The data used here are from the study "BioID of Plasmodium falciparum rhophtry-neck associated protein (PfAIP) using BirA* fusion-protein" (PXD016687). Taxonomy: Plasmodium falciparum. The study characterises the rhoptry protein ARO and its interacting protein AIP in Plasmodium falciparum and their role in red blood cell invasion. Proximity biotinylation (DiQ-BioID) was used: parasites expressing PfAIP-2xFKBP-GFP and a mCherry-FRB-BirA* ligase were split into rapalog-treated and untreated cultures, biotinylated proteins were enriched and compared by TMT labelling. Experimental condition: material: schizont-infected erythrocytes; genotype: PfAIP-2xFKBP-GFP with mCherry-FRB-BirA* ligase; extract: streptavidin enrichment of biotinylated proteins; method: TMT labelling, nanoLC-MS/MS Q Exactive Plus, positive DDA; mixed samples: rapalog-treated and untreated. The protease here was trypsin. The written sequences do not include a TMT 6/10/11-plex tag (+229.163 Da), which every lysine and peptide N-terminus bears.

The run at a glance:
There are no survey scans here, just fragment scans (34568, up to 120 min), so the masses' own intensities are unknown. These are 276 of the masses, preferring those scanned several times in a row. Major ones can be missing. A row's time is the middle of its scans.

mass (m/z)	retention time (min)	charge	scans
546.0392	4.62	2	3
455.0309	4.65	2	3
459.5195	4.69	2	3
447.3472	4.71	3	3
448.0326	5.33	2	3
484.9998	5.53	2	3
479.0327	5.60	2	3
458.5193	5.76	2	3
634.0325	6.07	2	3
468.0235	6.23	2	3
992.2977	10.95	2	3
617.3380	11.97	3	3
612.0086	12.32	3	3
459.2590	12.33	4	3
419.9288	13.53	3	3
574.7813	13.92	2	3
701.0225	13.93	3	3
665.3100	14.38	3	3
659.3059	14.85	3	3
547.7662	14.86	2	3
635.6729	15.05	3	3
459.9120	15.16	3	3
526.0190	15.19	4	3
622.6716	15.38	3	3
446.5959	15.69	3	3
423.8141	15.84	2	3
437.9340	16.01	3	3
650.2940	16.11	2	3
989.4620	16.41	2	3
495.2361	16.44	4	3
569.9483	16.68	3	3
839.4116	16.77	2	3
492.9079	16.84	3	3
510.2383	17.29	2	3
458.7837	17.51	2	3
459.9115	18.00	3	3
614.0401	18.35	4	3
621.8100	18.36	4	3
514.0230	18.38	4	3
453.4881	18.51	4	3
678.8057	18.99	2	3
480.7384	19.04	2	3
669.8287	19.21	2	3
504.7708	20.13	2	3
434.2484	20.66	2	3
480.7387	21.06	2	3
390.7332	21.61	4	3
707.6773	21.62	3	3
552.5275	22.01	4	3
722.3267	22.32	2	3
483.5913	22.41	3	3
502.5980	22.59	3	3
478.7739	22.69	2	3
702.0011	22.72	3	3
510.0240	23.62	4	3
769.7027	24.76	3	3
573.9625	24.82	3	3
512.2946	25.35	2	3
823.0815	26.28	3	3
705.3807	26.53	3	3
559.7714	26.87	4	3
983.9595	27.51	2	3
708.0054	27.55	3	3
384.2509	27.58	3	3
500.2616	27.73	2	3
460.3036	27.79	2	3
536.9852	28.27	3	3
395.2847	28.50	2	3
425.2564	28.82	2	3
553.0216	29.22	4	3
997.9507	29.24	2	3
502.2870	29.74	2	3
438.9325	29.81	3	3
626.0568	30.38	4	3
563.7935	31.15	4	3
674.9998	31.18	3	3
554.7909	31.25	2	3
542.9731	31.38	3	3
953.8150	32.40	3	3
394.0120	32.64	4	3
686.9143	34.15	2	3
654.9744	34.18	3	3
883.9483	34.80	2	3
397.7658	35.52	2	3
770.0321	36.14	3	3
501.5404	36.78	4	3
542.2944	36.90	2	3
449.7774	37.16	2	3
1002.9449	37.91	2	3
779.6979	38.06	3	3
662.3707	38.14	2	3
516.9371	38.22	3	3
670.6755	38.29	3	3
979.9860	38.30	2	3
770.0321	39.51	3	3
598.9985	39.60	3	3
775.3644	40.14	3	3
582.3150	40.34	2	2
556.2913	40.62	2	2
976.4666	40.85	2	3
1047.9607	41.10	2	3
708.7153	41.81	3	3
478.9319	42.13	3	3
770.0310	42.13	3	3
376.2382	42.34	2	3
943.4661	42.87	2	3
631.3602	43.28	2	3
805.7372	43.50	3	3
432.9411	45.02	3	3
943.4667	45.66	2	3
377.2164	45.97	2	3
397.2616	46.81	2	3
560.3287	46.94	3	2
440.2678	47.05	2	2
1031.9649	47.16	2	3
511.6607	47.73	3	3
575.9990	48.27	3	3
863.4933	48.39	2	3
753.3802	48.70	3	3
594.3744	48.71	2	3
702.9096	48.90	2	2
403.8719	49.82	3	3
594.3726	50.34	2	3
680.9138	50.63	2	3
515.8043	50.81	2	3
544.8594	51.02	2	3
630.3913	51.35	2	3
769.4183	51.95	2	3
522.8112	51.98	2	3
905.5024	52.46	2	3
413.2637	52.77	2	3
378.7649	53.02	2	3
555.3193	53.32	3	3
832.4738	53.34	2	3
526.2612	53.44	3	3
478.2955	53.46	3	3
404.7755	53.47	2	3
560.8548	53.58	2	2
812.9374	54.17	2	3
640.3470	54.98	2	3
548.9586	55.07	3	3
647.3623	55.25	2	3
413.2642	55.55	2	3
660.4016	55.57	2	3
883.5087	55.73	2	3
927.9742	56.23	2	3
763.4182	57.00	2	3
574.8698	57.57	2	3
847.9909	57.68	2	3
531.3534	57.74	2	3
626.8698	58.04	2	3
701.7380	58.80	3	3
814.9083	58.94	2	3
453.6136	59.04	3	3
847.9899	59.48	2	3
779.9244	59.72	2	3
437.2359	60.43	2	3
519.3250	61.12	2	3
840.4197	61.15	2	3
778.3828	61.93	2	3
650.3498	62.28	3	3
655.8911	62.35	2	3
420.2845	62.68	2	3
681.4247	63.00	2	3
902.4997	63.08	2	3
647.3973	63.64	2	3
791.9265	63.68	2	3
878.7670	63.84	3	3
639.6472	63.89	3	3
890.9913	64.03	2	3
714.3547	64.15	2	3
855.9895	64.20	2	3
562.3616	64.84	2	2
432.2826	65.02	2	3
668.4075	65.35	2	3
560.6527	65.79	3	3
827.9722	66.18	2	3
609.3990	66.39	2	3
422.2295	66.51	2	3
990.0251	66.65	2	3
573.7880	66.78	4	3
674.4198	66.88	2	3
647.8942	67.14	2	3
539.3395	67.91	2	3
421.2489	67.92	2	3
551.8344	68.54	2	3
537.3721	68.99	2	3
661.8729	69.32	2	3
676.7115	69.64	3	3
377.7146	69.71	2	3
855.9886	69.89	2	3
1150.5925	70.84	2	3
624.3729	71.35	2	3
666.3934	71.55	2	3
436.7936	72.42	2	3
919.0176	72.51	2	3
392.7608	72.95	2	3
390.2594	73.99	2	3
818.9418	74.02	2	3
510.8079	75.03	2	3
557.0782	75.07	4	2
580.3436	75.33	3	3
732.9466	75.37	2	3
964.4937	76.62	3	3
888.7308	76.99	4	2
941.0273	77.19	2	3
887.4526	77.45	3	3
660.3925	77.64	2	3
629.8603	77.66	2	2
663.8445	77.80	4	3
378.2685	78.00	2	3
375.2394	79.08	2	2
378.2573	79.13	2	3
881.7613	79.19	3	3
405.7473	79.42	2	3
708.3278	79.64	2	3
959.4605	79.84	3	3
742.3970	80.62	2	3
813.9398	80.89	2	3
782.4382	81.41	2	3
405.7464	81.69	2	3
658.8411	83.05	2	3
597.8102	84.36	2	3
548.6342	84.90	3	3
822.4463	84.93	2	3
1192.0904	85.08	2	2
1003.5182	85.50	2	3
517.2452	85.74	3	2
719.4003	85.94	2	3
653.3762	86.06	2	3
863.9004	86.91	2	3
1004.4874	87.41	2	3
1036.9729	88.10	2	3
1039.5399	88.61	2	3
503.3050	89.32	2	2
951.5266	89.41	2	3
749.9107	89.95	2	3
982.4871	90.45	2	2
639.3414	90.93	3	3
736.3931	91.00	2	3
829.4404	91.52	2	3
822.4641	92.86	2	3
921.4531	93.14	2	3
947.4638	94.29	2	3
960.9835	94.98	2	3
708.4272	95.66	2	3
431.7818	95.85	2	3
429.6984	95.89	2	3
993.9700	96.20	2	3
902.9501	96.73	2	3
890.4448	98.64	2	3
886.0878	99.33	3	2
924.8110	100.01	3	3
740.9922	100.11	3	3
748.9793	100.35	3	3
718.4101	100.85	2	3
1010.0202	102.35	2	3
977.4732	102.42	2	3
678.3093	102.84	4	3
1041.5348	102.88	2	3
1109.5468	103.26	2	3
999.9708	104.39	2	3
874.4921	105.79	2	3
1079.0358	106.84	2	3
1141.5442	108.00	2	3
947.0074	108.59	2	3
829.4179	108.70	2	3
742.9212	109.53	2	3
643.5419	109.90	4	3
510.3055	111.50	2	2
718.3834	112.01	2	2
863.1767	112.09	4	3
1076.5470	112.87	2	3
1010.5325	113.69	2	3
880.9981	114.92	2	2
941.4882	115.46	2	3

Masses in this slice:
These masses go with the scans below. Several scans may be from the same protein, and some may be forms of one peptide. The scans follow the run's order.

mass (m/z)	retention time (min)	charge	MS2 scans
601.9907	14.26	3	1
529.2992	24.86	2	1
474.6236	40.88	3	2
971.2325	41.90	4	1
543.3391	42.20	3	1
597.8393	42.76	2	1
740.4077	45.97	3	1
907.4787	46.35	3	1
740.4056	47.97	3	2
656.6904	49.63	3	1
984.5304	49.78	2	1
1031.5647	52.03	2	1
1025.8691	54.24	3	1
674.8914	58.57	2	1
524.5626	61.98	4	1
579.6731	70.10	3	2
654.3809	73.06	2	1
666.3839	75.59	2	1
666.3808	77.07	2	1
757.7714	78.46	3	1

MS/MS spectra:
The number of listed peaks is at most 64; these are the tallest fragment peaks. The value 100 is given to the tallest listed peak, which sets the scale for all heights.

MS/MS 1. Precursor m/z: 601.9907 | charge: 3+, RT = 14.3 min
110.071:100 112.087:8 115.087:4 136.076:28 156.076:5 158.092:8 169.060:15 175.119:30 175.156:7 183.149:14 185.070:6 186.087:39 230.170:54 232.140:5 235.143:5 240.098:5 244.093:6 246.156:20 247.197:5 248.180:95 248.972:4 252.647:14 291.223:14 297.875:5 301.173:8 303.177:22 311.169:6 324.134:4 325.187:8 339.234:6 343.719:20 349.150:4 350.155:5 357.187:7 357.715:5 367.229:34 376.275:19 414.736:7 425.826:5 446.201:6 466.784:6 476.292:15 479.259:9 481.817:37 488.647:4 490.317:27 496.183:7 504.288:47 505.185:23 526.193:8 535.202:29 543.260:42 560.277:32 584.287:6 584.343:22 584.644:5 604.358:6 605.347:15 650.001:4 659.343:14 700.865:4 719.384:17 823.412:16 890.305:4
Labelled peaks: Imm-H 110.071 | cleaved tag 230.170 | b2 2+ 252.647 | b3 2+ 301.173 | y3 2+ 303.177 | internal-PLN 325.187 | a1 339.234 | b4 2+ 357.715 | b1 367.229 | y1 376.275 | b5 2+ 414.736 | a2 476.292 | b6 2+ 479.259 | y2 490.317 | b2 504.288 | y3 605.347 | y4 719.384
Call: HHPLNEQNN(deam)NK [about even, 50%] / HHPLNEQN(deam)NNK [less likely, 35%] / anything else [less likely, 15%]
Source protein: CCR4-NOT transcription complex subunit 1, putative (PF3D7_1103800, Q8IIW4)

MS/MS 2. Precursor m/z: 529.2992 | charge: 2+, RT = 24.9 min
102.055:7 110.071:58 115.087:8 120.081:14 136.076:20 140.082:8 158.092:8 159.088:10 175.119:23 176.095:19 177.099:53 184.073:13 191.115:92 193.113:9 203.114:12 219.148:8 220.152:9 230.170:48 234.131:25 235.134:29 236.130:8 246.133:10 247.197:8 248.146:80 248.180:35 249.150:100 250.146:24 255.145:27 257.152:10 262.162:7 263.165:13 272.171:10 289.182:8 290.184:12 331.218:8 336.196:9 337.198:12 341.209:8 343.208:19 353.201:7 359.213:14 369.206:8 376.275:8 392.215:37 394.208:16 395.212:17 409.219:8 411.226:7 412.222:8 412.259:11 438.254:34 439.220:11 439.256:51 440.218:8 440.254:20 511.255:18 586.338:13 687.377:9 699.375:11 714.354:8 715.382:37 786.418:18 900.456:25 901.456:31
Labelled peaks: Imm-E 102.055 | y1-NH3 158.092 | y1 175.119 | cleaved tag 230.170 | y2-NH3 255.145 | y2 272.171 | a1 331.218 | y3 343.208 | b1 359.213 | b3 586.338 | y6 699.375 | b4 715.382 | b5 786.418
Call: ELNEAPR [highly likely, 90%]
Source protein: 60S ribosomal protein L12, putative (PF3D7_0517000, Q8I3T8)

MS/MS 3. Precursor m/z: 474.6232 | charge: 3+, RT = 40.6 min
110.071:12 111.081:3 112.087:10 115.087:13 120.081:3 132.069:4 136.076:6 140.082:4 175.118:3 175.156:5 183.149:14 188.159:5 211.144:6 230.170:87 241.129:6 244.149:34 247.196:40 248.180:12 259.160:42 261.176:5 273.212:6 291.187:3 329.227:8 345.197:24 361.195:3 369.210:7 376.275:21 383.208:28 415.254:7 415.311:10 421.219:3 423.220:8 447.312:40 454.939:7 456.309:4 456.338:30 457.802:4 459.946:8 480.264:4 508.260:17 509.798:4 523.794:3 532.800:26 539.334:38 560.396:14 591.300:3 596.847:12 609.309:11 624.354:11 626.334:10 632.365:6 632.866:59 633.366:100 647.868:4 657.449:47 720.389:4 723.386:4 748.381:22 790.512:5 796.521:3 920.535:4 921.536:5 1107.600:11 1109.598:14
Labelled peaks: Imm-R-NH3 112.087 | Imm-Y 136.076 | cleaved tag 230.170 | y4 2+ 329.227 | b1 345.197 | y1 376.275 | b4 2+ 383.208 | internal-YTR 421.219 | b5-NH3 2+ 423.220 | y2 447.312 | y6 2+ 457.802 | a2 480.264 | b2 508.260 | b7 2+ 523.794 | y7 2+ 539.334 | y3 560.396 | b3-H2O 591.300 | b3 609.309 | y4 657.449 | b4-NH3 748.381 | y5-NH3 796.521
Call: DYTRPLAK [almost certain, 99%]
Source protein: eIF4E (A0MTS9)

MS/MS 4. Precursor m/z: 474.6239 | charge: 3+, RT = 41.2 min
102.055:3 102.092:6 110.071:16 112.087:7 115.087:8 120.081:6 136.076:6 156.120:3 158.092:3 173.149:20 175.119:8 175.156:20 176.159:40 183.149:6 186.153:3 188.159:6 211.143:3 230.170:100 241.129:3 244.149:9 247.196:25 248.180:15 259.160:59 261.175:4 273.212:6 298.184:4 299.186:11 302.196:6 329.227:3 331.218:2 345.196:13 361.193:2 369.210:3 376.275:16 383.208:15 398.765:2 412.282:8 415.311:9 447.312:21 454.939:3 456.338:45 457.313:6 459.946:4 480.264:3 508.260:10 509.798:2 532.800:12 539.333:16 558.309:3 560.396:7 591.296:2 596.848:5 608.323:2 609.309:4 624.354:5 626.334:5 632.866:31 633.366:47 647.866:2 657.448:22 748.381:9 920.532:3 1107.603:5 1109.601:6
The same precursor as scan 3. Shared peaks include that scan's b3, b4 2+, y1, y2, y3, y4, y4 2+ and y7 2+.
Labelled peaks: Imm-R-NH3 112.087 | Imm-Y 136.076 | cleaved tag 230.170 | y4 2+ 329.227 | b1 345.196 | y1 376.275 | b4 2+ 383.208 | y5-NH3 2+ 398.765 | y2 447.312 | a2 480.264 | b2 508.260 | y7 2+ 539.333 | y3 560.396 | b3-H2O 591.296 | b3 609.309 | y4 657.448 | b4-NH3 748.381
Call: DYTRPLAK [almost certain, 99%]
Source protein: eIF4E (A0MTS9)

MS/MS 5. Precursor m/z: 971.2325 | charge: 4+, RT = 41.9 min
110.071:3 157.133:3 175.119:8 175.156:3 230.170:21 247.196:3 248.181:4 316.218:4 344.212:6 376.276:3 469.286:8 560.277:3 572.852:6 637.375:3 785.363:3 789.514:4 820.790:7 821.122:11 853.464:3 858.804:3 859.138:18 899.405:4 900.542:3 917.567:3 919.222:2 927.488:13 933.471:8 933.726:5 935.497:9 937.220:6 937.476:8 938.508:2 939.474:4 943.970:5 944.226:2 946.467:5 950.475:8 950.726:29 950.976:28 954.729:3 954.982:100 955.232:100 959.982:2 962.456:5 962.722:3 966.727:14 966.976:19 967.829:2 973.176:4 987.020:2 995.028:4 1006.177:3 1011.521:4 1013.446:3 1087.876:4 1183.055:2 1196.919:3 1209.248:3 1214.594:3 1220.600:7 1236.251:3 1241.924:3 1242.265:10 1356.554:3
Labelled peaks: y1 175.119 | cleaved tag 230.170 | a1 316.218 | b1 344.212 | y8 2+ 572.852 | y9 2+ 637.375 | y5 789.514 | y18 3+ 820.790 | y18 3+ isotope 821.122 | y19 3+ 859.138 | y6-NH3 900.542 | y6 917.567 | y21 3+ 935.497 | prec-CH4SO 4+ 954.729 | prec-CH4SO 4+ isotope 954.982 | prec-CH4SO 4+ 2nd isotope 955.232 | y16 2+ 995.028 | y23 3+ 1011.521 | b10-CH4SO 1356.554
Call: NM(ox)ENNNNNDN(deam)NKNSSALNEEQVQSGIKR picked at isotope +2 [less likely, 10%] / NM(ox)ENNNNN(deam)DNNKNSSALNEEQVQSGIKR picked at isotope +2 [less likely, 10%] / NM(ox)ENNNN(deam)NDNNKNSSALNEEQVQSGIKR picked at isotope +2 [less likely, 10%] / NM(ox)ENNN(deam)NNDNNKNSSALNEEQVQSGIKR picked at isotope +2 [less likely, 10%] / anything else [about even, 60%]
Source protein: 26S protease regulatory subunit 8, putative (PF3D7_1248900, Q8I4U5), if the peptide is right

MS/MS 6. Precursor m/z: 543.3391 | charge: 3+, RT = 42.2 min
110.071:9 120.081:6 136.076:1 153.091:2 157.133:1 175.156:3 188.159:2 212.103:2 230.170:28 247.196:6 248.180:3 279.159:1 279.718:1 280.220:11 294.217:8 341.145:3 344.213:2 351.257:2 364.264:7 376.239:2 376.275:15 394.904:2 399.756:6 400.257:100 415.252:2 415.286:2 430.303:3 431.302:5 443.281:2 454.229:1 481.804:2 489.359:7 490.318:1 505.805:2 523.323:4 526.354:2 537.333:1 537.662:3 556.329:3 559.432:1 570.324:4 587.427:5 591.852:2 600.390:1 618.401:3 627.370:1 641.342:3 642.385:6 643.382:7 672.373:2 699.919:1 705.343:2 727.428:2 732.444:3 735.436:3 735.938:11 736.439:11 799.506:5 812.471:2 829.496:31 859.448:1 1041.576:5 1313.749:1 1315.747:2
Labelled peaks: internal-PN 212.103 | cleaved tag 230.170 | b1 2+ 294.217 | internal-PNE 341.145 | y1 376.275 | b3 2+ 400.257 | y5 2+ 415.252 | internal-PNEI 454.229 | y2 489.359 | b5 2+ 505.805 | prec-H2O 3+ 537.333 | prec-NH3 3+ 537.662 | a1 559.432 | b6 2+ 570.324 | b1 587.427 | y3-H2O 600.390 | y3 618.401 | y4 732.444 | b3 799.506 | y5-NH3 812.471 | y5 829.496 | y7 1041.576
Call: KPDPNEIK [almost certain, 99%]
Source protein: 60S ribosomal protein L12, putative (PF3D7_0517000, Q8I3T8)

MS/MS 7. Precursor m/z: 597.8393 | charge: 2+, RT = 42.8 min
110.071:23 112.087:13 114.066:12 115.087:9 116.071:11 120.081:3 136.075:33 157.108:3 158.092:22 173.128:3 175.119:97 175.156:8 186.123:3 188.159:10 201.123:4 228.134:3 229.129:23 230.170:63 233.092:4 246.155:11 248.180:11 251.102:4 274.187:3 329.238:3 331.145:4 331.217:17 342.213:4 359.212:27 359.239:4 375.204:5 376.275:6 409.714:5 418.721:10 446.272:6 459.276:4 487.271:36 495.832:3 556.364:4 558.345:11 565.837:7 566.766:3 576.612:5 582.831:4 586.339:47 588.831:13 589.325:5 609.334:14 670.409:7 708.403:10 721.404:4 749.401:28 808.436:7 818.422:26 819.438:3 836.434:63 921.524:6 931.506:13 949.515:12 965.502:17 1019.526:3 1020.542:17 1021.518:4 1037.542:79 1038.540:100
Labelled peaks: Imm-R-NH3 112.087 | Imm-Y 136.075 | y1-H2O 157.108 | y1-NH3 158.092 | internal-SI-CO 173.128 | y1 175.119 | internal-SI 201.123 | internal-QV 228.134 | y2-NH3 229.129 | cleaved tag 230.170 | internal-YS-H2O 233.092 | y2 246.155 | internal-YS 251.102 | a1 331.217 | y3-NH3 342.213 | b1 359.212 | y3 359.239 | y4 446.272 | a2 459.276 | b2 487.271 | a3 558.345 | b3 586.339 | prec-H2O 2+ 588.831 | prec-NH3 2+ 589.325 | y5 609.334 | y6 708.403 | a4 721.404 | b4 749.401 | a5 808.436 | b5-H2O 818.422 | y7-NH3 819.438 | b5 836.434 | a6 921.524 | b6-H2O 931.506 | b6 949.515
Call: EQVYSIAR [almost certain, 99%]
Source protein: 60S ribosomal protein L12, putative (PF3D7_0517000, Q8I3T8)

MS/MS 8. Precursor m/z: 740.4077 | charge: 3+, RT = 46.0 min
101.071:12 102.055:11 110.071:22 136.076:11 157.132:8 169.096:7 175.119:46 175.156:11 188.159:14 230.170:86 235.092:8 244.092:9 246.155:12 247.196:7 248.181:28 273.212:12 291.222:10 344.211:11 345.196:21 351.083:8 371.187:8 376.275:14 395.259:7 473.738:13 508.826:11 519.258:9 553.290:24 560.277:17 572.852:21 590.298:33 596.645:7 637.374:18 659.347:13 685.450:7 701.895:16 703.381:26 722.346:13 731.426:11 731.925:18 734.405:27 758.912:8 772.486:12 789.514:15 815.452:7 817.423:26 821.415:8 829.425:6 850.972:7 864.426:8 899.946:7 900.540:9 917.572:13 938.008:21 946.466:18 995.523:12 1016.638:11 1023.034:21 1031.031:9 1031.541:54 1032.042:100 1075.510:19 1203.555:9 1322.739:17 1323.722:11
Labelled peaks: Imm-Q 101.071 | Imm-E 102.055 | y1 175.119 | cleaved tag 230.170 | internal-NE 244.092 | b1 345.196 | y5 2+ 395.259 | y7 2+ 508.826 | b3 519.258 | y8 2+ 572.852 | b4 590.298 | y9 2+ 637.374 | y4-NH3 685.450 | y10 2+ 701.895 | b5 703.381 | prec-H2O 3+ 734.405 | y11 2+ 758.912 | y5-NH3 772.486 | y5 789.514 | y12 2+ 815.452 | b6 817.423 | y13 2+ 850.972 | y6-NH3 900.540 | y6 917.572 | y15 2+ 938.008 | b7 946.466 | y7 1016.638 | b8 1075.510 | b9 1203.555
Call: N(deam)SSALNEEQVQSGIKR [almost certain, 99%]
Source protein: 26S protease regulatory subunit 8, putative (PF3D7_1248900, Q8I4U5)

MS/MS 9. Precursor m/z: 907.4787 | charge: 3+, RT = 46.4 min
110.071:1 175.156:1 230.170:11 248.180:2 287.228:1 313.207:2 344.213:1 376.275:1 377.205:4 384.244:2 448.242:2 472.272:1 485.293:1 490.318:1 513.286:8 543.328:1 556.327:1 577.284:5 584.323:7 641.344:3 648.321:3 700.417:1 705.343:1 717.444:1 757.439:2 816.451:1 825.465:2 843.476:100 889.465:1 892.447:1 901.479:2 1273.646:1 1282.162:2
Labelled peaks: cleaved tag 230.170 | b1 344.213 | y1 376.275 | b2 472.272 | y2 490.318 | y4-NH3 700.417 | y4 717.444 | y9-NH3 2+ 757.439 | prec-H2O 3+ 901.479
Call: NQFNNNN(deam)NNLNKDNINK [less likely, 10%] / NQFNNNNN(deam)NLNKDNINK [less likely, 10%] / NQFNNNNNN(deam)LNKDNINK [less likely, 10%] / NQFNNN(deam)NNNLNKDNINK [less likely, 10%] / anything else [about even, 60%]
Source protein: CCR4-NOT transcription complex subunit 1, putative (PF3D7_1103800, Q8IIW4), if the peptide is right

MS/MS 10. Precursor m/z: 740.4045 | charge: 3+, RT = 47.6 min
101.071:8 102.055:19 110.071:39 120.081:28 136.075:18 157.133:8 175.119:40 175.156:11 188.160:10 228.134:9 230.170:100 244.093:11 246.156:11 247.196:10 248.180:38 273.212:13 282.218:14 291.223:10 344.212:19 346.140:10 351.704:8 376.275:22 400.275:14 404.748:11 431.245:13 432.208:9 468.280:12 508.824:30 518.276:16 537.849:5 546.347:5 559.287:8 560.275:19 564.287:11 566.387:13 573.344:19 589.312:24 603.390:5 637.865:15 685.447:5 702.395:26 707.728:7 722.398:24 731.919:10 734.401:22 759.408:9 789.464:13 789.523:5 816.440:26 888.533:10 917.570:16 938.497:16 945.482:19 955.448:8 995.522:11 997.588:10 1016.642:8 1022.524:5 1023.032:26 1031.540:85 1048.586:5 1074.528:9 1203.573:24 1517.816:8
Same precursor as scan 8, but 2 min later. A modification may sit on another residue here, which would move the fragments between the two sites. The peaks in common include scan 8's b9, y1, y6, y7 and y7 2+.
Labelled peaks: Imm-Q 101.071 | Imm-E 102.055 | y1 175.119 | cleaved tag 230.170 | b1 344.212 | b2 431.245 | y7 2+ 508.824 | b3 518.276 | y8 2+ 573.344 | b4 589.312 | y9 2+ 637.865 | b5 702.395 | prec-H2O 3+ 734.401 | y11 2+ 759.408 | b6 816.440 | y6 917.570 | y15 2+ 938.497 | b7 945.482 | y7 1016.642 | b8 1074.528 | b9 1203.573 | y11 1517.816
Call: NSSALNEEQ(deam)VQSGIKR [almost certain, 99%]
Source protein: 26S protease regulatory subunit 8, putative (PF3D7_1248900, Q8I4U5)

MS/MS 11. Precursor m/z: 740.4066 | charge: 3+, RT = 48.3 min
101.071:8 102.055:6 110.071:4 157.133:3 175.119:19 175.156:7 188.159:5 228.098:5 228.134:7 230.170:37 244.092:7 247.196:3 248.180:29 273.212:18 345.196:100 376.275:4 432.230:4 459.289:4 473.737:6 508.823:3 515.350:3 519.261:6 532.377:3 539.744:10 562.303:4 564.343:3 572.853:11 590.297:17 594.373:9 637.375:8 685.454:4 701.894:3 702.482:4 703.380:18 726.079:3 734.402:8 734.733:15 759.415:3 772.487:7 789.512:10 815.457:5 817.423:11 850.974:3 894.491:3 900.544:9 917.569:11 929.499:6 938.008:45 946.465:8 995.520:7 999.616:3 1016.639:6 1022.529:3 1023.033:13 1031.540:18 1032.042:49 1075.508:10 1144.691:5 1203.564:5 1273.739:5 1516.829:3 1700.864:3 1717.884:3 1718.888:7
The same precursor as scan 8, but 2 min later. Shared peaks include scan 8's y7, y7 2+, y8 2+, y9 2+, y10 2+, y12 2+, y13 2+ and y15 2+.
Labelled peaks: Imm-Q 101.071 | Imm-E 102.055 | y1 175.119 | internal-LN 228.134 | cleaved tag 230.170 | internal-NE 244.092 | b1 345.196 | b2 432.230 | y6 2+ 459.289 | y7 2+ 508.823 | y2-NH3 515.350 | b3 519.261 | y2 532.377 | a4 562.303 | y8-NH3 2+ 564.343 | y8 2+ 572.853 | b4 590.297 | y9 2+ 637.375 | y4-NH3 685.454 | y10 2+ 701.894 | y4 702.482 | b5 703.380 | prec-H2O 3+ 734.402 | prec-NH3 3+ 734.733 | y5-NH3 772.487 | y5 789.512 | y12 2+ 815.457 | b6 817.423 | y13 2+ 850.974 | y14 2+ 894.491 | y6-NH3 900.544 | y6 917.569 | y15-NH3 2+ 929.499 | y15 2+ 938.008 | b7 946.465 | y7-NH3 999.616 | y7 1016.639 | b8 1075.508 | y8 1144.691 | b9 1203.564 | y9 1273.739 | y11 1516.829
Call: N(deam)SSALNEEQVQSGIKR [almost certain, 99%]
Source protein: 26S protease regulatory subunit 8, putative (PF3D7_1248900, Q8I4U5)

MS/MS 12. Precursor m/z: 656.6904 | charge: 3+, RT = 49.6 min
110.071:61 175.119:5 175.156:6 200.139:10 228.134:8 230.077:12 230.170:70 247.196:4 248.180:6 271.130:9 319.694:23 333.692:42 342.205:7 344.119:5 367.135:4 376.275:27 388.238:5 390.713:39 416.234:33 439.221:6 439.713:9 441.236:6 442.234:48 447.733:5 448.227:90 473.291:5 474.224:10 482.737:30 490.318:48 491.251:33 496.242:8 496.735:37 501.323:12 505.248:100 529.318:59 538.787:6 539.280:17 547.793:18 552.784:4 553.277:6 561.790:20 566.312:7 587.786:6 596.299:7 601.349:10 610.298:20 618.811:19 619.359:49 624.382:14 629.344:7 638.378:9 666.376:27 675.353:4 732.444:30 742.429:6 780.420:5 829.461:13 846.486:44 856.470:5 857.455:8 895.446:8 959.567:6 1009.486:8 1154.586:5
Labelled peaks: Imm-H 110.071 | internal-NI-CO 200.139 | internal-NI 228.134 | internal-ND 230.077 | cleaved tag 230.170 | b4 2+ 333.692 | internal-NDN 344.119 | internal-HND 367.135 | y1 376.275 | a2 388.238 | b5 2+ 390.713 | b2 416.234 | b6-H2O 2+ 439.221 | b6-NH3 2+ 439.713 | b6 2+ 448.227 | y2-NH3 473.291 | y2 490.318 | b7-H2O 2+ 496.242 | b7-NH3 2+ 496.735 | a3 501.323 | b7 2+ 505.248 | b3 529.318 | b8-H2O 2+ 552.784 | b8-NH3 2+ 553.277 | b8 2+ 561.790 | y3-H2O 601.349 | b9-NH3 2+ 610.298 | b9 2+ 618.811 | y3 619.359 | a4 638.378 | b4 666.376 | b10 2+ 675.353 | y4 732.444 | b5 780.420 | y5-NH3 829.461 | y5 846.486 | b6 895.446 | y6 959.567 | b7 1009.486
Call: GELHNDNINLENK [almost certain, 99%]
Source protein: CCR4-NOT transcription complex subunit 1, putative (PF3D7_1103800, Q8IIW4)

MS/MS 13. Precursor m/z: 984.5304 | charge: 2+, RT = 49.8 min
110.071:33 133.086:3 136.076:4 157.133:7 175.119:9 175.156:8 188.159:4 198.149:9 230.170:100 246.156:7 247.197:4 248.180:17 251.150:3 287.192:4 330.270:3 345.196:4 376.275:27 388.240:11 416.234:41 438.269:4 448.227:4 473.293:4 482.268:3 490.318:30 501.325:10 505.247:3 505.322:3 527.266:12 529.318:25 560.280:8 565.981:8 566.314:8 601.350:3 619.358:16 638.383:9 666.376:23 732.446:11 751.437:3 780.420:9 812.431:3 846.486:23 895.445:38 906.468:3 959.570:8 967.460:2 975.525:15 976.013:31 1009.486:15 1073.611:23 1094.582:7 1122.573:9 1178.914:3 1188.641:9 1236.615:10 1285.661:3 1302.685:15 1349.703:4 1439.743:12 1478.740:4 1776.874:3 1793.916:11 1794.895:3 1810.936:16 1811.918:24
The same neutral mass as scan 12, in a different charge state and at about the same time. The peaks in common include scan 12's b7, b7 2+, y1, y2, y3, y4, y5 and y6.
Labelled peaks: Imm-H 110.071 | cleaved tag 230.170 | internal-LH 251.150 | b1 287.192 | y1 376.275 | a2 388.240 | b2 416.234 | b6 2+ 448.227 | y2-NH3 473.293 | y2 490.318 | a3 501.325 | b7 2+ 505.247 | b3 529.318 | y3-H2O 601.350 | y3 619.358 | a4 638.383 | b4 666.376 | y4 732.446 | b5 780.420 | y5 846.486 | b6 895.445 | y6 959.570 | prec-H2O 2+ 975.525 | prec-NH3 2+ 976.013 | b7 1009.486 | y7 1073.611 | a8 1094.582 | b8 1122.573 | y8 1188.641 | b9 1236.615 | y9-NH3 1285.661 | y9 1302.685 | b10 1349.703 | y10 1439.743 | b11 1478.740
Call: GELHNDNINLENK [almost certain, 99%]
Source protein: CCR4-NOT transcription complex subunit 1, putative (PF3D7_1103800, Q8IIW4)

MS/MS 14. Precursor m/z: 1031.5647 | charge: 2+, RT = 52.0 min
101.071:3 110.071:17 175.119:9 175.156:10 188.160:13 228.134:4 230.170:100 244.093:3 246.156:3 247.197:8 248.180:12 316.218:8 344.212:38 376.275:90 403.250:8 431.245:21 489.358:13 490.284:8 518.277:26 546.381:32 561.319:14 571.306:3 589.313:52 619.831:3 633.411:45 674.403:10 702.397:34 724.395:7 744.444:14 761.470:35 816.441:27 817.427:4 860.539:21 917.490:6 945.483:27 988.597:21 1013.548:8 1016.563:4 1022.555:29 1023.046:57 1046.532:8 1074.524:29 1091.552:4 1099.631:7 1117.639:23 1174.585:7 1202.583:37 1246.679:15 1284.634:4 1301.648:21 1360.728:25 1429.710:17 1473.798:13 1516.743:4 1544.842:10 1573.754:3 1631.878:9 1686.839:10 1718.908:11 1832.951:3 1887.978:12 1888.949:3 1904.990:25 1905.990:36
Compared with scan 10, the neutral mass is about 157.08 Da lighter. The peaks in common include that scan's b1, b2, b3, b4, b5, b6, b7 and b8. Moved by the same mass: that scan's y11 to 1360.728 (y10 here).
Labelled peaks: Imm-Q 101.071 | internal-LN 228.134 | cleaved tag 230.170 | internal-NE 244.093 | a1 316.218 | b1 344.212 | y1 376.275 | a2 403.250 | b2 431.245 | y2 489.358 | a3 490.284 | b3 518.277 | y3 546.381 | a4 561.319 | b4-H2O 571.306 | b4 589.313 | y4 633.411 | a5 674.403 | b5 702.397 | y5-NH3 744.444 | y5 761.470 | b6 816.441 | y6 860.539 | a7 917.490 | b7 945.483 | y7 988.597 | prec-H2O 2+ 1022.555 | prec-NH3 2+ 1023.046 | a8 1046.532 | b8 1074.524 | y8-H2O 1099.631 | y8 1117.639 | a9 1174.585 | b9 1202.583 | y9 1246.679 | b10-NH3 1284.634 | b10 1301.648 | y10 1360.728 | b11 1429.710 | y11 1473.798 | b12 1516.743 | y12 1544.842 | b13 1573.754 | y13 1631.878 | b14 1686.839 | y14 1718.908
Call: NSSALNEEQVQSGIK [almost certain, 99%]
Source protein: 26S protease regulatory subunit 8, putative (PF3D7_1248900, Q8I4U5)

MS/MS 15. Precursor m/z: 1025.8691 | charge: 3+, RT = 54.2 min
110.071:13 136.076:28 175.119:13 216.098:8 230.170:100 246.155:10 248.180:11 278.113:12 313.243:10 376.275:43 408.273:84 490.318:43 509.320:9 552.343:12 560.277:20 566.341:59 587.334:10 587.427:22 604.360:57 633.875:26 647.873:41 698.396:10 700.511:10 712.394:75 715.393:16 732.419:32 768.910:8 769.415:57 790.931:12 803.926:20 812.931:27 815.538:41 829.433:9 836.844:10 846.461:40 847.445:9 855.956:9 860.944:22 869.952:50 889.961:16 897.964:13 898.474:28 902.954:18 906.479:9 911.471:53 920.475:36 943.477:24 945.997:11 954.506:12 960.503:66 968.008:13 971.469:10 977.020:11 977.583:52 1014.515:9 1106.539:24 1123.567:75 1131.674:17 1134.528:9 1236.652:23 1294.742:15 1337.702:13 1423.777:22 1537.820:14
Labelled peaks: Imm-Y 136.076 | internal-TN 216.098 | cleaved tag 230.170 | internal-NY 278.113 | y1 376.275 | b3 2+ 408.273 | y2 490.318 | b5 2+ 509.320 | b6 2+ 566.341 | y3-NH3 587.334 | b1 587.427 | y3 604.360 | b7 2+ 647.873 | b2 700.511 | b8 2+ 712.394 | y4-NH3 715.393 | y4 732.419 | b9 2+ 769.415 | b10-H2O 2+ 803.926 | b10 2+ 812.931 | b3 815.538 | y5-NH3 829.433 | y5 846.461 | b11-H2O 2+ 860.944 | b11 2+ 869.952 | b12-H2O 2+ 911.471 | b12 2+ 920.475 | y6-NH3 943.477 | y6 960.503 | b13-H2O 2+ 968.008 | b13 2+ 977.020 | y7-NH3 1106.539 | y7 1123.567 | b6 1131.674 | y8 1236.652 | b7 1294.742 | y9 1337.702 | b8 1423.777 | b9 1537.820
Call: KIDTTNYENSNTLYNNQNNK [almost certain, 99%]
Source protein: Chaperone binding protein, putative (PF3D7_1334200, A0A5K1K963)

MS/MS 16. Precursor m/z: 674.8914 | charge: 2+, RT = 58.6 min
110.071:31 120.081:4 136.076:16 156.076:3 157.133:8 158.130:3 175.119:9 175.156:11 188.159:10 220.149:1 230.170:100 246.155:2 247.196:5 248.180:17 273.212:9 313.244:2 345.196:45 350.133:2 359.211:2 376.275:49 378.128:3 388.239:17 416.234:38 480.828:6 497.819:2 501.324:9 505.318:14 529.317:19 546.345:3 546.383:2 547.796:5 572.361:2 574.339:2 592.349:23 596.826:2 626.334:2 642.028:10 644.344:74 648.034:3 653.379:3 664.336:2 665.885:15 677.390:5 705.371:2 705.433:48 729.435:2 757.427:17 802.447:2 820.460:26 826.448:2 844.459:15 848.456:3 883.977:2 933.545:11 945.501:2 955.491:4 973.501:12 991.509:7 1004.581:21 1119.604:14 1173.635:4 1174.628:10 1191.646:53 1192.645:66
Labelled peaks: cleaved tag 230.170 | b1 345.196 | y1 376.275 | a2 388.239 | b2 416.234 | a3 501.324 | y2 505.318 | b3 529.317 | y3-H2O 574.339 | y3 592.349 | b4-H2O 626.334 | b4 644.344 | prec-H2O 2+ 665.885 | y4 705.433 | a5 729.435 | b5 757.427 | y5-H2O 802.447 | y5 820.460 | b6-H2O 826.448 | b6 844.459 | y6 933.545 | a7 945.501 | b7-H2O 955.491 | b7 973.501 | y7 1004.581
Call: DAIDLSEK [almost certain, 99%]
Source protein: eIF4E (A0MTS9)

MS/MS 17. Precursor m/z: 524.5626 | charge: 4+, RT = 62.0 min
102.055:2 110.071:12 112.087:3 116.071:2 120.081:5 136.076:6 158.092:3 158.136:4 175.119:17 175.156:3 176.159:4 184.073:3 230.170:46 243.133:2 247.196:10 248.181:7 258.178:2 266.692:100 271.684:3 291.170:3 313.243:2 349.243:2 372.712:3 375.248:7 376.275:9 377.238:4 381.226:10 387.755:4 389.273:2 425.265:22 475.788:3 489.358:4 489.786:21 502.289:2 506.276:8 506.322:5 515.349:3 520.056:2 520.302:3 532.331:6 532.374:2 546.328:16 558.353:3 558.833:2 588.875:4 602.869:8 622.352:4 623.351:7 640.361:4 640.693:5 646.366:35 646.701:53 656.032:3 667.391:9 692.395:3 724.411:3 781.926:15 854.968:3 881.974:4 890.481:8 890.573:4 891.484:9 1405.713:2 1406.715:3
Labelled peaks: Imm-E 102.055 | Imm-R-NH3 112.087 | Imm-F 120.081 | y1-NH3 158.092 | y1 175.119 | cleaved tag 230.170 | internal-EI 243.133 | y2-NH3 2+ 258.178 | y2 2+ 266.692 | a1 349.243 | y4-NH3 2+ 372.712 | b1 377.238 | y4 2+ 381.226 | b3 2+ 425.265 | b4 2+ 489.786 | y6 2+ 502.289 | y2-NH3 515.349 | prec-NH3 4+ 520.056 | prec-NH3 4+ isotope 520.302 | y2 532.374 | b5 2+ 546.328 | y7 2+ 558.833 | b6 2+ 602.869 | y8 2+ 623.351 | b7 2+ 667.391 | b8 2+ 724.411 | b9 2+ 781.926 | y5 890.481 | y5 isotope 891.484
Call: FKDEILENDKR picked at isotope +1 [almost certain, 99%]
Source protein: Vesicle transport v-SNARE protein VTI1, putative (PF3D7_1236000, Q8I563)

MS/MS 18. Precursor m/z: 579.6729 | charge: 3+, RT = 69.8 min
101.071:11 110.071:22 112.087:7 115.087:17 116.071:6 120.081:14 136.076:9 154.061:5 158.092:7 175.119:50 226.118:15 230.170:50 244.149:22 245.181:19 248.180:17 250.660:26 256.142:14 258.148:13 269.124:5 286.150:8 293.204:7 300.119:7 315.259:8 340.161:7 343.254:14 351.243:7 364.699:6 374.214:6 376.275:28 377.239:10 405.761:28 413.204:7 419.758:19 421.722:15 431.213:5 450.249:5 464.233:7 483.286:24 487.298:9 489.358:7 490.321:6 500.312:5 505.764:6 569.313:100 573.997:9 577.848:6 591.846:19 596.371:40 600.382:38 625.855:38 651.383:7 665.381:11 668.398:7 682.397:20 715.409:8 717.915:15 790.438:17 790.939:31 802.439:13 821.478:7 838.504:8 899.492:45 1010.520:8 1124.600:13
Labelled peaks: Imm-Q 101.071 | Imm-R-NH3 112.087 | y1-NH3 158.092 | y1 175.119 | internal-PQ 226.118 | cleaved tag 230.170 | b2 2+ 250.660 | y2-NH3 286.150 | internal-PSD 300.119 | y3 374.214 | internal-PSDL 413.204 | b5 2+ 419.758 | y8 2+ 450.249 | b2-NH3 483.286 | y4 487.298 | b2 500.312 | y9-NH3 2+ 505.764 | b8 2+ 569.313 | prec-NH3 3+ 573.997 | b3-NH3 596.371 | y5 600.382 | b9 2+ 625.855 | b10 2+ 682.397 | y6 715.409 | b11 2+ 717.915 | y7 802.439 | b5-NH3 821.478 | b5 838.504 | y8 899.492 | y9-NH3 1010.520 | y10 1124.600
Call: NRLPQPSDLLAQR [almost certain, 99%]
Source protein: eIF4E (A0MTS9)

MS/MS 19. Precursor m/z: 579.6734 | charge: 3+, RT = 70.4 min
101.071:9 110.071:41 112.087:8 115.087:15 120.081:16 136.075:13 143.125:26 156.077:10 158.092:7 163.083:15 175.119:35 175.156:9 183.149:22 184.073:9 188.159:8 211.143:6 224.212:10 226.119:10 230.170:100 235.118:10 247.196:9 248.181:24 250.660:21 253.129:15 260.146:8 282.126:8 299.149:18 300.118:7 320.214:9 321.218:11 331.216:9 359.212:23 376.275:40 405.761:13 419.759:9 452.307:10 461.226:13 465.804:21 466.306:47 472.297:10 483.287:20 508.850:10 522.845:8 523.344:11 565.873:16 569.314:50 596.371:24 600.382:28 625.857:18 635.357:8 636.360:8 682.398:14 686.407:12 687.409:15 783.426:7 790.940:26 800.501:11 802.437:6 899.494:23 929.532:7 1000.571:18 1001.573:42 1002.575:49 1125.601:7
The same precursor as scan 18. Recurring here: scan 18's b5 2+, b8 2+, b9 2+, b10 2+, y1, y5, y7 and y8.
Labelled peaks: Imm-Q 101.071 | Imm-R-NH3 112.087 | y1-NH3 158.092 | y1 175.119 | cleaved tag 230.170 | b2 2+ 250.660 | internal-PSD 300.118 | b5 2+ 419.759 | b2-NH3 483.287 | b8 2+ 569.314 | b3-NH3 596.371 | y5 600.382 | b9 2+ 625.857 | b10 2+ 682.398 | y7 802.437 | y8 899.494
Call: NRLPQPSDLLAQR [almost certain, 99%]
Source protein: eIF4E (A0MTS9)

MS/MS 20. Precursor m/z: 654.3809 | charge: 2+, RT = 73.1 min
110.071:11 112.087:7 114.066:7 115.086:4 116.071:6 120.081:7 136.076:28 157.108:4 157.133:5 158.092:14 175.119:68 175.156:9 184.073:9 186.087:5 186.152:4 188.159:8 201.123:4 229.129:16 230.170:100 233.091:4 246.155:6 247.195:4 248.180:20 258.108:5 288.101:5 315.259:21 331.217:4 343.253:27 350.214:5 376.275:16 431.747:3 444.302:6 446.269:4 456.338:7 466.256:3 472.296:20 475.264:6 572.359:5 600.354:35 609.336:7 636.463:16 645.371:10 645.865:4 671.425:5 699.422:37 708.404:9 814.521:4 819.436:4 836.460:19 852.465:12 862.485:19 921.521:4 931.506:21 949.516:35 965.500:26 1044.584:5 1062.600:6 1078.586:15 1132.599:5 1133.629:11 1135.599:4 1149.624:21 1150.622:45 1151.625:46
Relative to scan 7, the neutral mass is about 113.08 Da heavier. Shared peaks include that scan's y1, y2, y4, y5 and y6. Moved by the same mass: that scan's b1 to 472.296 (b2 here), b2 to 600.354 (b3 here), b3 to 699.422 (b4 here), b4 to 862.485 (b5 here), b5 to 949.516 (b6 here).
Labelled peaks: Imm-R-NH3 112.087 | Imm-Y 136.076 | y1-H2O 157.108 | y1-NH3 158.092 | y1 175.119 | internal-SI 201.123 | y2-NH3 229.129 | cleaved tag 230.170 | y2 246.155 | internal-EQ 258.108 | a1 315.259 | b1 343.253 | a2 444.302 | y4 446.269 | b2 472.296 | a3 572.359 | b3 600.354 | y5 609.336 | prec-H2O 2+ 645.371 | prec-NH3 2+ 645.865 | a4 671.425 | b4 699.422 | y6 708.404 | y7-NH3 819.436 | y7 836.460 | b5 862.485 | a6 921.521 | b6-H2O 931.506 | b6 949.516 | y8 965.500 | b7-H2O 1044.584 | b7 1062.600 | b8 1133.629
Call: LEQVYSIAR [almost certain, 99%]
Source protein: 60S ribosomal protein L12, putative (PF3D7_0517000, Q8I3T8)

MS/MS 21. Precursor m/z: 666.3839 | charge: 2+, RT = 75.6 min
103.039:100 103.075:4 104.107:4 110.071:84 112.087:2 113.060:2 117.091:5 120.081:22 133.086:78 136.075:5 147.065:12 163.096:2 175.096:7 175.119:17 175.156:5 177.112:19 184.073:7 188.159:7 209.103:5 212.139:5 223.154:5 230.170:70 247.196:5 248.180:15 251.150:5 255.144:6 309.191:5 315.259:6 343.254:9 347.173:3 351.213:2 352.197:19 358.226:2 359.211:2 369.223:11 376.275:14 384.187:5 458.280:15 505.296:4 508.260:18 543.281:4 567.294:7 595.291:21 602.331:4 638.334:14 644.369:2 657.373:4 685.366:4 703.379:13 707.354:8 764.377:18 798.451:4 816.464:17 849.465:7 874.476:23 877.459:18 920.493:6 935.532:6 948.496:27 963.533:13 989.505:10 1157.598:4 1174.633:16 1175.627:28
Labelled peaks: Imm-R-NH3 112.087 | Imm-F 120.081 | y1 175.119 | cleaved tag 230.170 | y2-NH3 255.144 | a1 315.259 | b1 343.254 | y3-H2O 351.213 | y3-NH3 352.197 | y3 369.223 | b2 458.280 | b4 602.331 | prec-H2O 2+ 657.373 | b5-H2O 685.366 | b5 703.379 | b6-H2O 798.451 | b6 816.464 | y8 874.476 | a7 935.532 | b7 963.533 | y9 989.505
Call: IDGSTIFPPR [almost certain, 99%]
Source protein: eIF4E (A0MTS9)

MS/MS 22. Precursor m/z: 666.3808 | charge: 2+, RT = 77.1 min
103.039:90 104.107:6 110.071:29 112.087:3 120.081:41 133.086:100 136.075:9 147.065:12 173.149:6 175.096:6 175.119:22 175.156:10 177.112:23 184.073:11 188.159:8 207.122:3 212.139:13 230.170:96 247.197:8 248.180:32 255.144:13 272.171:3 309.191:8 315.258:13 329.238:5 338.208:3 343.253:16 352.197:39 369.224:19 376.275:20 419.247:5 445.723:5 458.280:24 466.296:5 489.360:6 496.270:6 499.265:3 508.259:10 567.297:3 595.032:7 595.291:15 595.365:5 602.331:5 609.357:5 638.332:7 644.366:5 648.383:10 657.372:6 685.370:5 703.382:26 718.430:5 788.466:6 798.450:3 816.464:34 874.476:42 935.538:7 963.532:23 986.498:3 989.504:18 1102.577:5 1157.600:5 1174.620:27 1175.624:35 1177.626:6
Same precursor as scan 21. Recurring here: that scan's b4, b5, b6, b7, y1, y3, y8 and y9.
Labelled peaks: Imm-R-NH3 112.087 | Imm-F 120.081 | y1 175.119 | cleaved tag 230.170 | y2-NH3 255.144 | y2 272.171 | a1 315.258 | b1 343.253 | y3-NH3 352.197 | y3 369.224 | b2 458.280 | y4-NH3 499.265 | b4 602.331 | prec-H2O 2+ 657.372 | b5-H2O 685.370 | b5 703.382 | a6 788.466 | b6-H2O 798.450 | b6 816.464 | y8 874.476 | a7 935.538 | b7 963.532 | y9 989.504
Call: IDGSTIFPPR [almost certain, 99%]
Source protein: eIF4E (A0MTS9)

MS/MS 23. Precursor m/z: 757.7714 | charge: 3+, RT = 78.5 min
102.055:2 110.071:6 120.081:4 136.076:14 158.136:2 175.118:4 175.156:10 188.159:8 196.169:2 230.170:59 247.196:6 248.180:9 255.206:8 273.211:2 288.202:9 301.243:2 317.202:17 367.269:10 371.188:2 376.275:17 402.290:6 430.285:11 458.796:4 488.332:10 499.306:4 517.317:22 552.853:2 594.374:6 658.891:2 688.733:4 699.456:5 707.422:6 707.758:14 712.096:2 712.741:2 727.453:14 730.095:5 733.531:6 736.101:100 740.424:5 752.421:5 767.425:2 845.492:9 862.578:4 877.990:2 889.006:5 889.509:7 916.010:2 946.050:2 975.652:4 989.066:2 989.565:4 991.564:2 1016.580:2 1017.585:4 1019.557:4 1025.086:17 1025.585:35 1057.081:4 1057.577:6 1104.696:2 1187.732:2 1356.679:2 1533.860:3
Labelled peaks: Imm-E 102.055 | Imm-Y 136.076 | cleaved tag 230.170 | b1 317.202 | y2 2+ 367.269 | y1 376.275 | a2 402.290 | b2 430.285 | y4 2+ 488.332 | b3-H2O 499.306 | b3 517.317 | y5 2+ 552.853 | a5 699.456 | b5 727.453 | y2 733.531 | prec-CH4SO 3+ 736.101 | y3 862.578 | y4 975.652 | a7 991.564 | b7 1019.557 | y5 1104.696 | y6-CH4SO 1187.732
Call: SISPLYEM(ox)ELEKK picked at isotope +1 [almost certain, 99%]
Source protein: Cysteine desulfurase IscS (IscS, Q8IBI5)

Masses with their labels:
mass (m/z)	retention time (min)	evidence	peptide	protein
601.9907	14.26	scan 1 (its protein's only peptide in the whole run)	HHPLNEQNN(deam)NK (uncertain)	CCR4-NOT transcription complex subunit 1, putative (Q8IIW4) (rests on one peptide)
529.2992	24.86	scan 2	ELNEAPR	60S ribosomal protein L12, putative (Q8I3T8)
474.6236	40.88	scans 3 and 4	DYTRPLAK	eIF4E (A0MTS9)
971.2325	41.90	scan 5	NM(ox)ENNNNNDN(deam)NKNSSALNEEQVQSGIKR picked at isotope +2 (only a guess)	26S protease regulatory subunit 8, putative (Q8I4U5), if the peptide is right
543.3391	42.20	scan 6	KPDPNEIK	60S ribosomal protein L12, putative (Q8I3T8)
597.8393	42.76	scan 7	EQVYSIAR	60S ribosomal protein L12, putative (Q8I3T8)
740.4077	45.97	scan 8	N(deam)SSALNEEQVQSGIKR	26S protease regulatory subunit 8, putative (Q8I4U5)
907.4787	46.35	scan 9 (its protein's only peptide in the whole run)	NQFNNNN(deam)NNLNKDNINK (only a guess)	CCR4-NOT transcription complex subunit 1, putative (Q8IIW4), if the peptide is right (rests on one peptide)
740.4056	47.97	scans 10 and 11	N(deam)SSALNEEQVQSGIKR	26S protease regulatory subunit 8, putative (Q8I4U5)
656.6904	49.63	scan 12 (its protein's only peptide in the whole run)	GELHNDNINLENK	CCR4-NOT transcription complex subunit 1, putative (Q8IIW4) (rests on one peptide)
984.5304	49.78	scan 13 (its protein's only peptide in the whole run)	GELHNDNINLENK	CCR4-NOT transcription complex subunit 1, putative (Q8IIW4) (rests on one peptide)
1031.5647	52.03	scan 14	NSSALNEEQVQSGIK	26S protease regulatory subunit 8, putative (Q8I4U5)
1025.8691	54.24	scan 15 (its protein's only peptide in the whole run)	KIDTTNYENSNTLYNNQNNK	Chaperone binding protein, putative (A0A5K1K963) (rests on one peptide)
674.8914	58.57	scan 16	DAIDLSEK	eIF4E (A0MTS9)
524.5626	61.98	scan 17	FKDEILENDKR picked at isotope +1	Vesicle transport v-SNARE protein VTI1, putative (Q8I563)
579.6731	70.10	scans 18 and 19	NRLPQPSDLLAQR	eIF4E (A0MTS9)
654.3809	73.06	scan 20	LEQVYSIAR	60S ribosomal protein L12, putative (Q8I3T8)
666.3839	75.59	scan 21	IDGSTIFPPR	eIF4E (A0MTS9)
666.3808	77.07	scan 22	IDGSTIFPPR	eIF4E (A0MTS9)
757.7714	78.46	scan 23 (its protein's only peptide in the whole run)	SISPLYEM(ox)ELEKK picked at isotope +1	IscS (rests on one peptide)

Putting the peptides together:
- Scans 1, 12 and 13: 2 peptides of CCR4-NOT transcription complex subunit 1, putative (PF3D7_1103800, Q8IIW4). These scans cover residues 1572-1584 and 3262-3272 of its 3371 residues. Scan 9 may belong here too.
- Scans 2, 6, 7 and 20: 4 peptides of 60S ribosomal protein L12, putative (PF3D7_0517000, Q8I3T8). These scans cover residues 4-11, 84-90 and 106-114 of its 165 residues.
- Scans 3, 4, 16, 18, 19, 21 and 22: 4 peptides of eIF4E (A0MTS9). These scans cover residues 12-19, 56-63, 75-87 and 209-218 of its 227 residues.
- Scans 8, 10, 11 and 14: 2 peptides of 26S protease regulatory subunit 8, putative (PF3D7_1248900, Q8I4U5). These scans cover residues 37-52 of its 435 residues. Scan 5 may belong here too.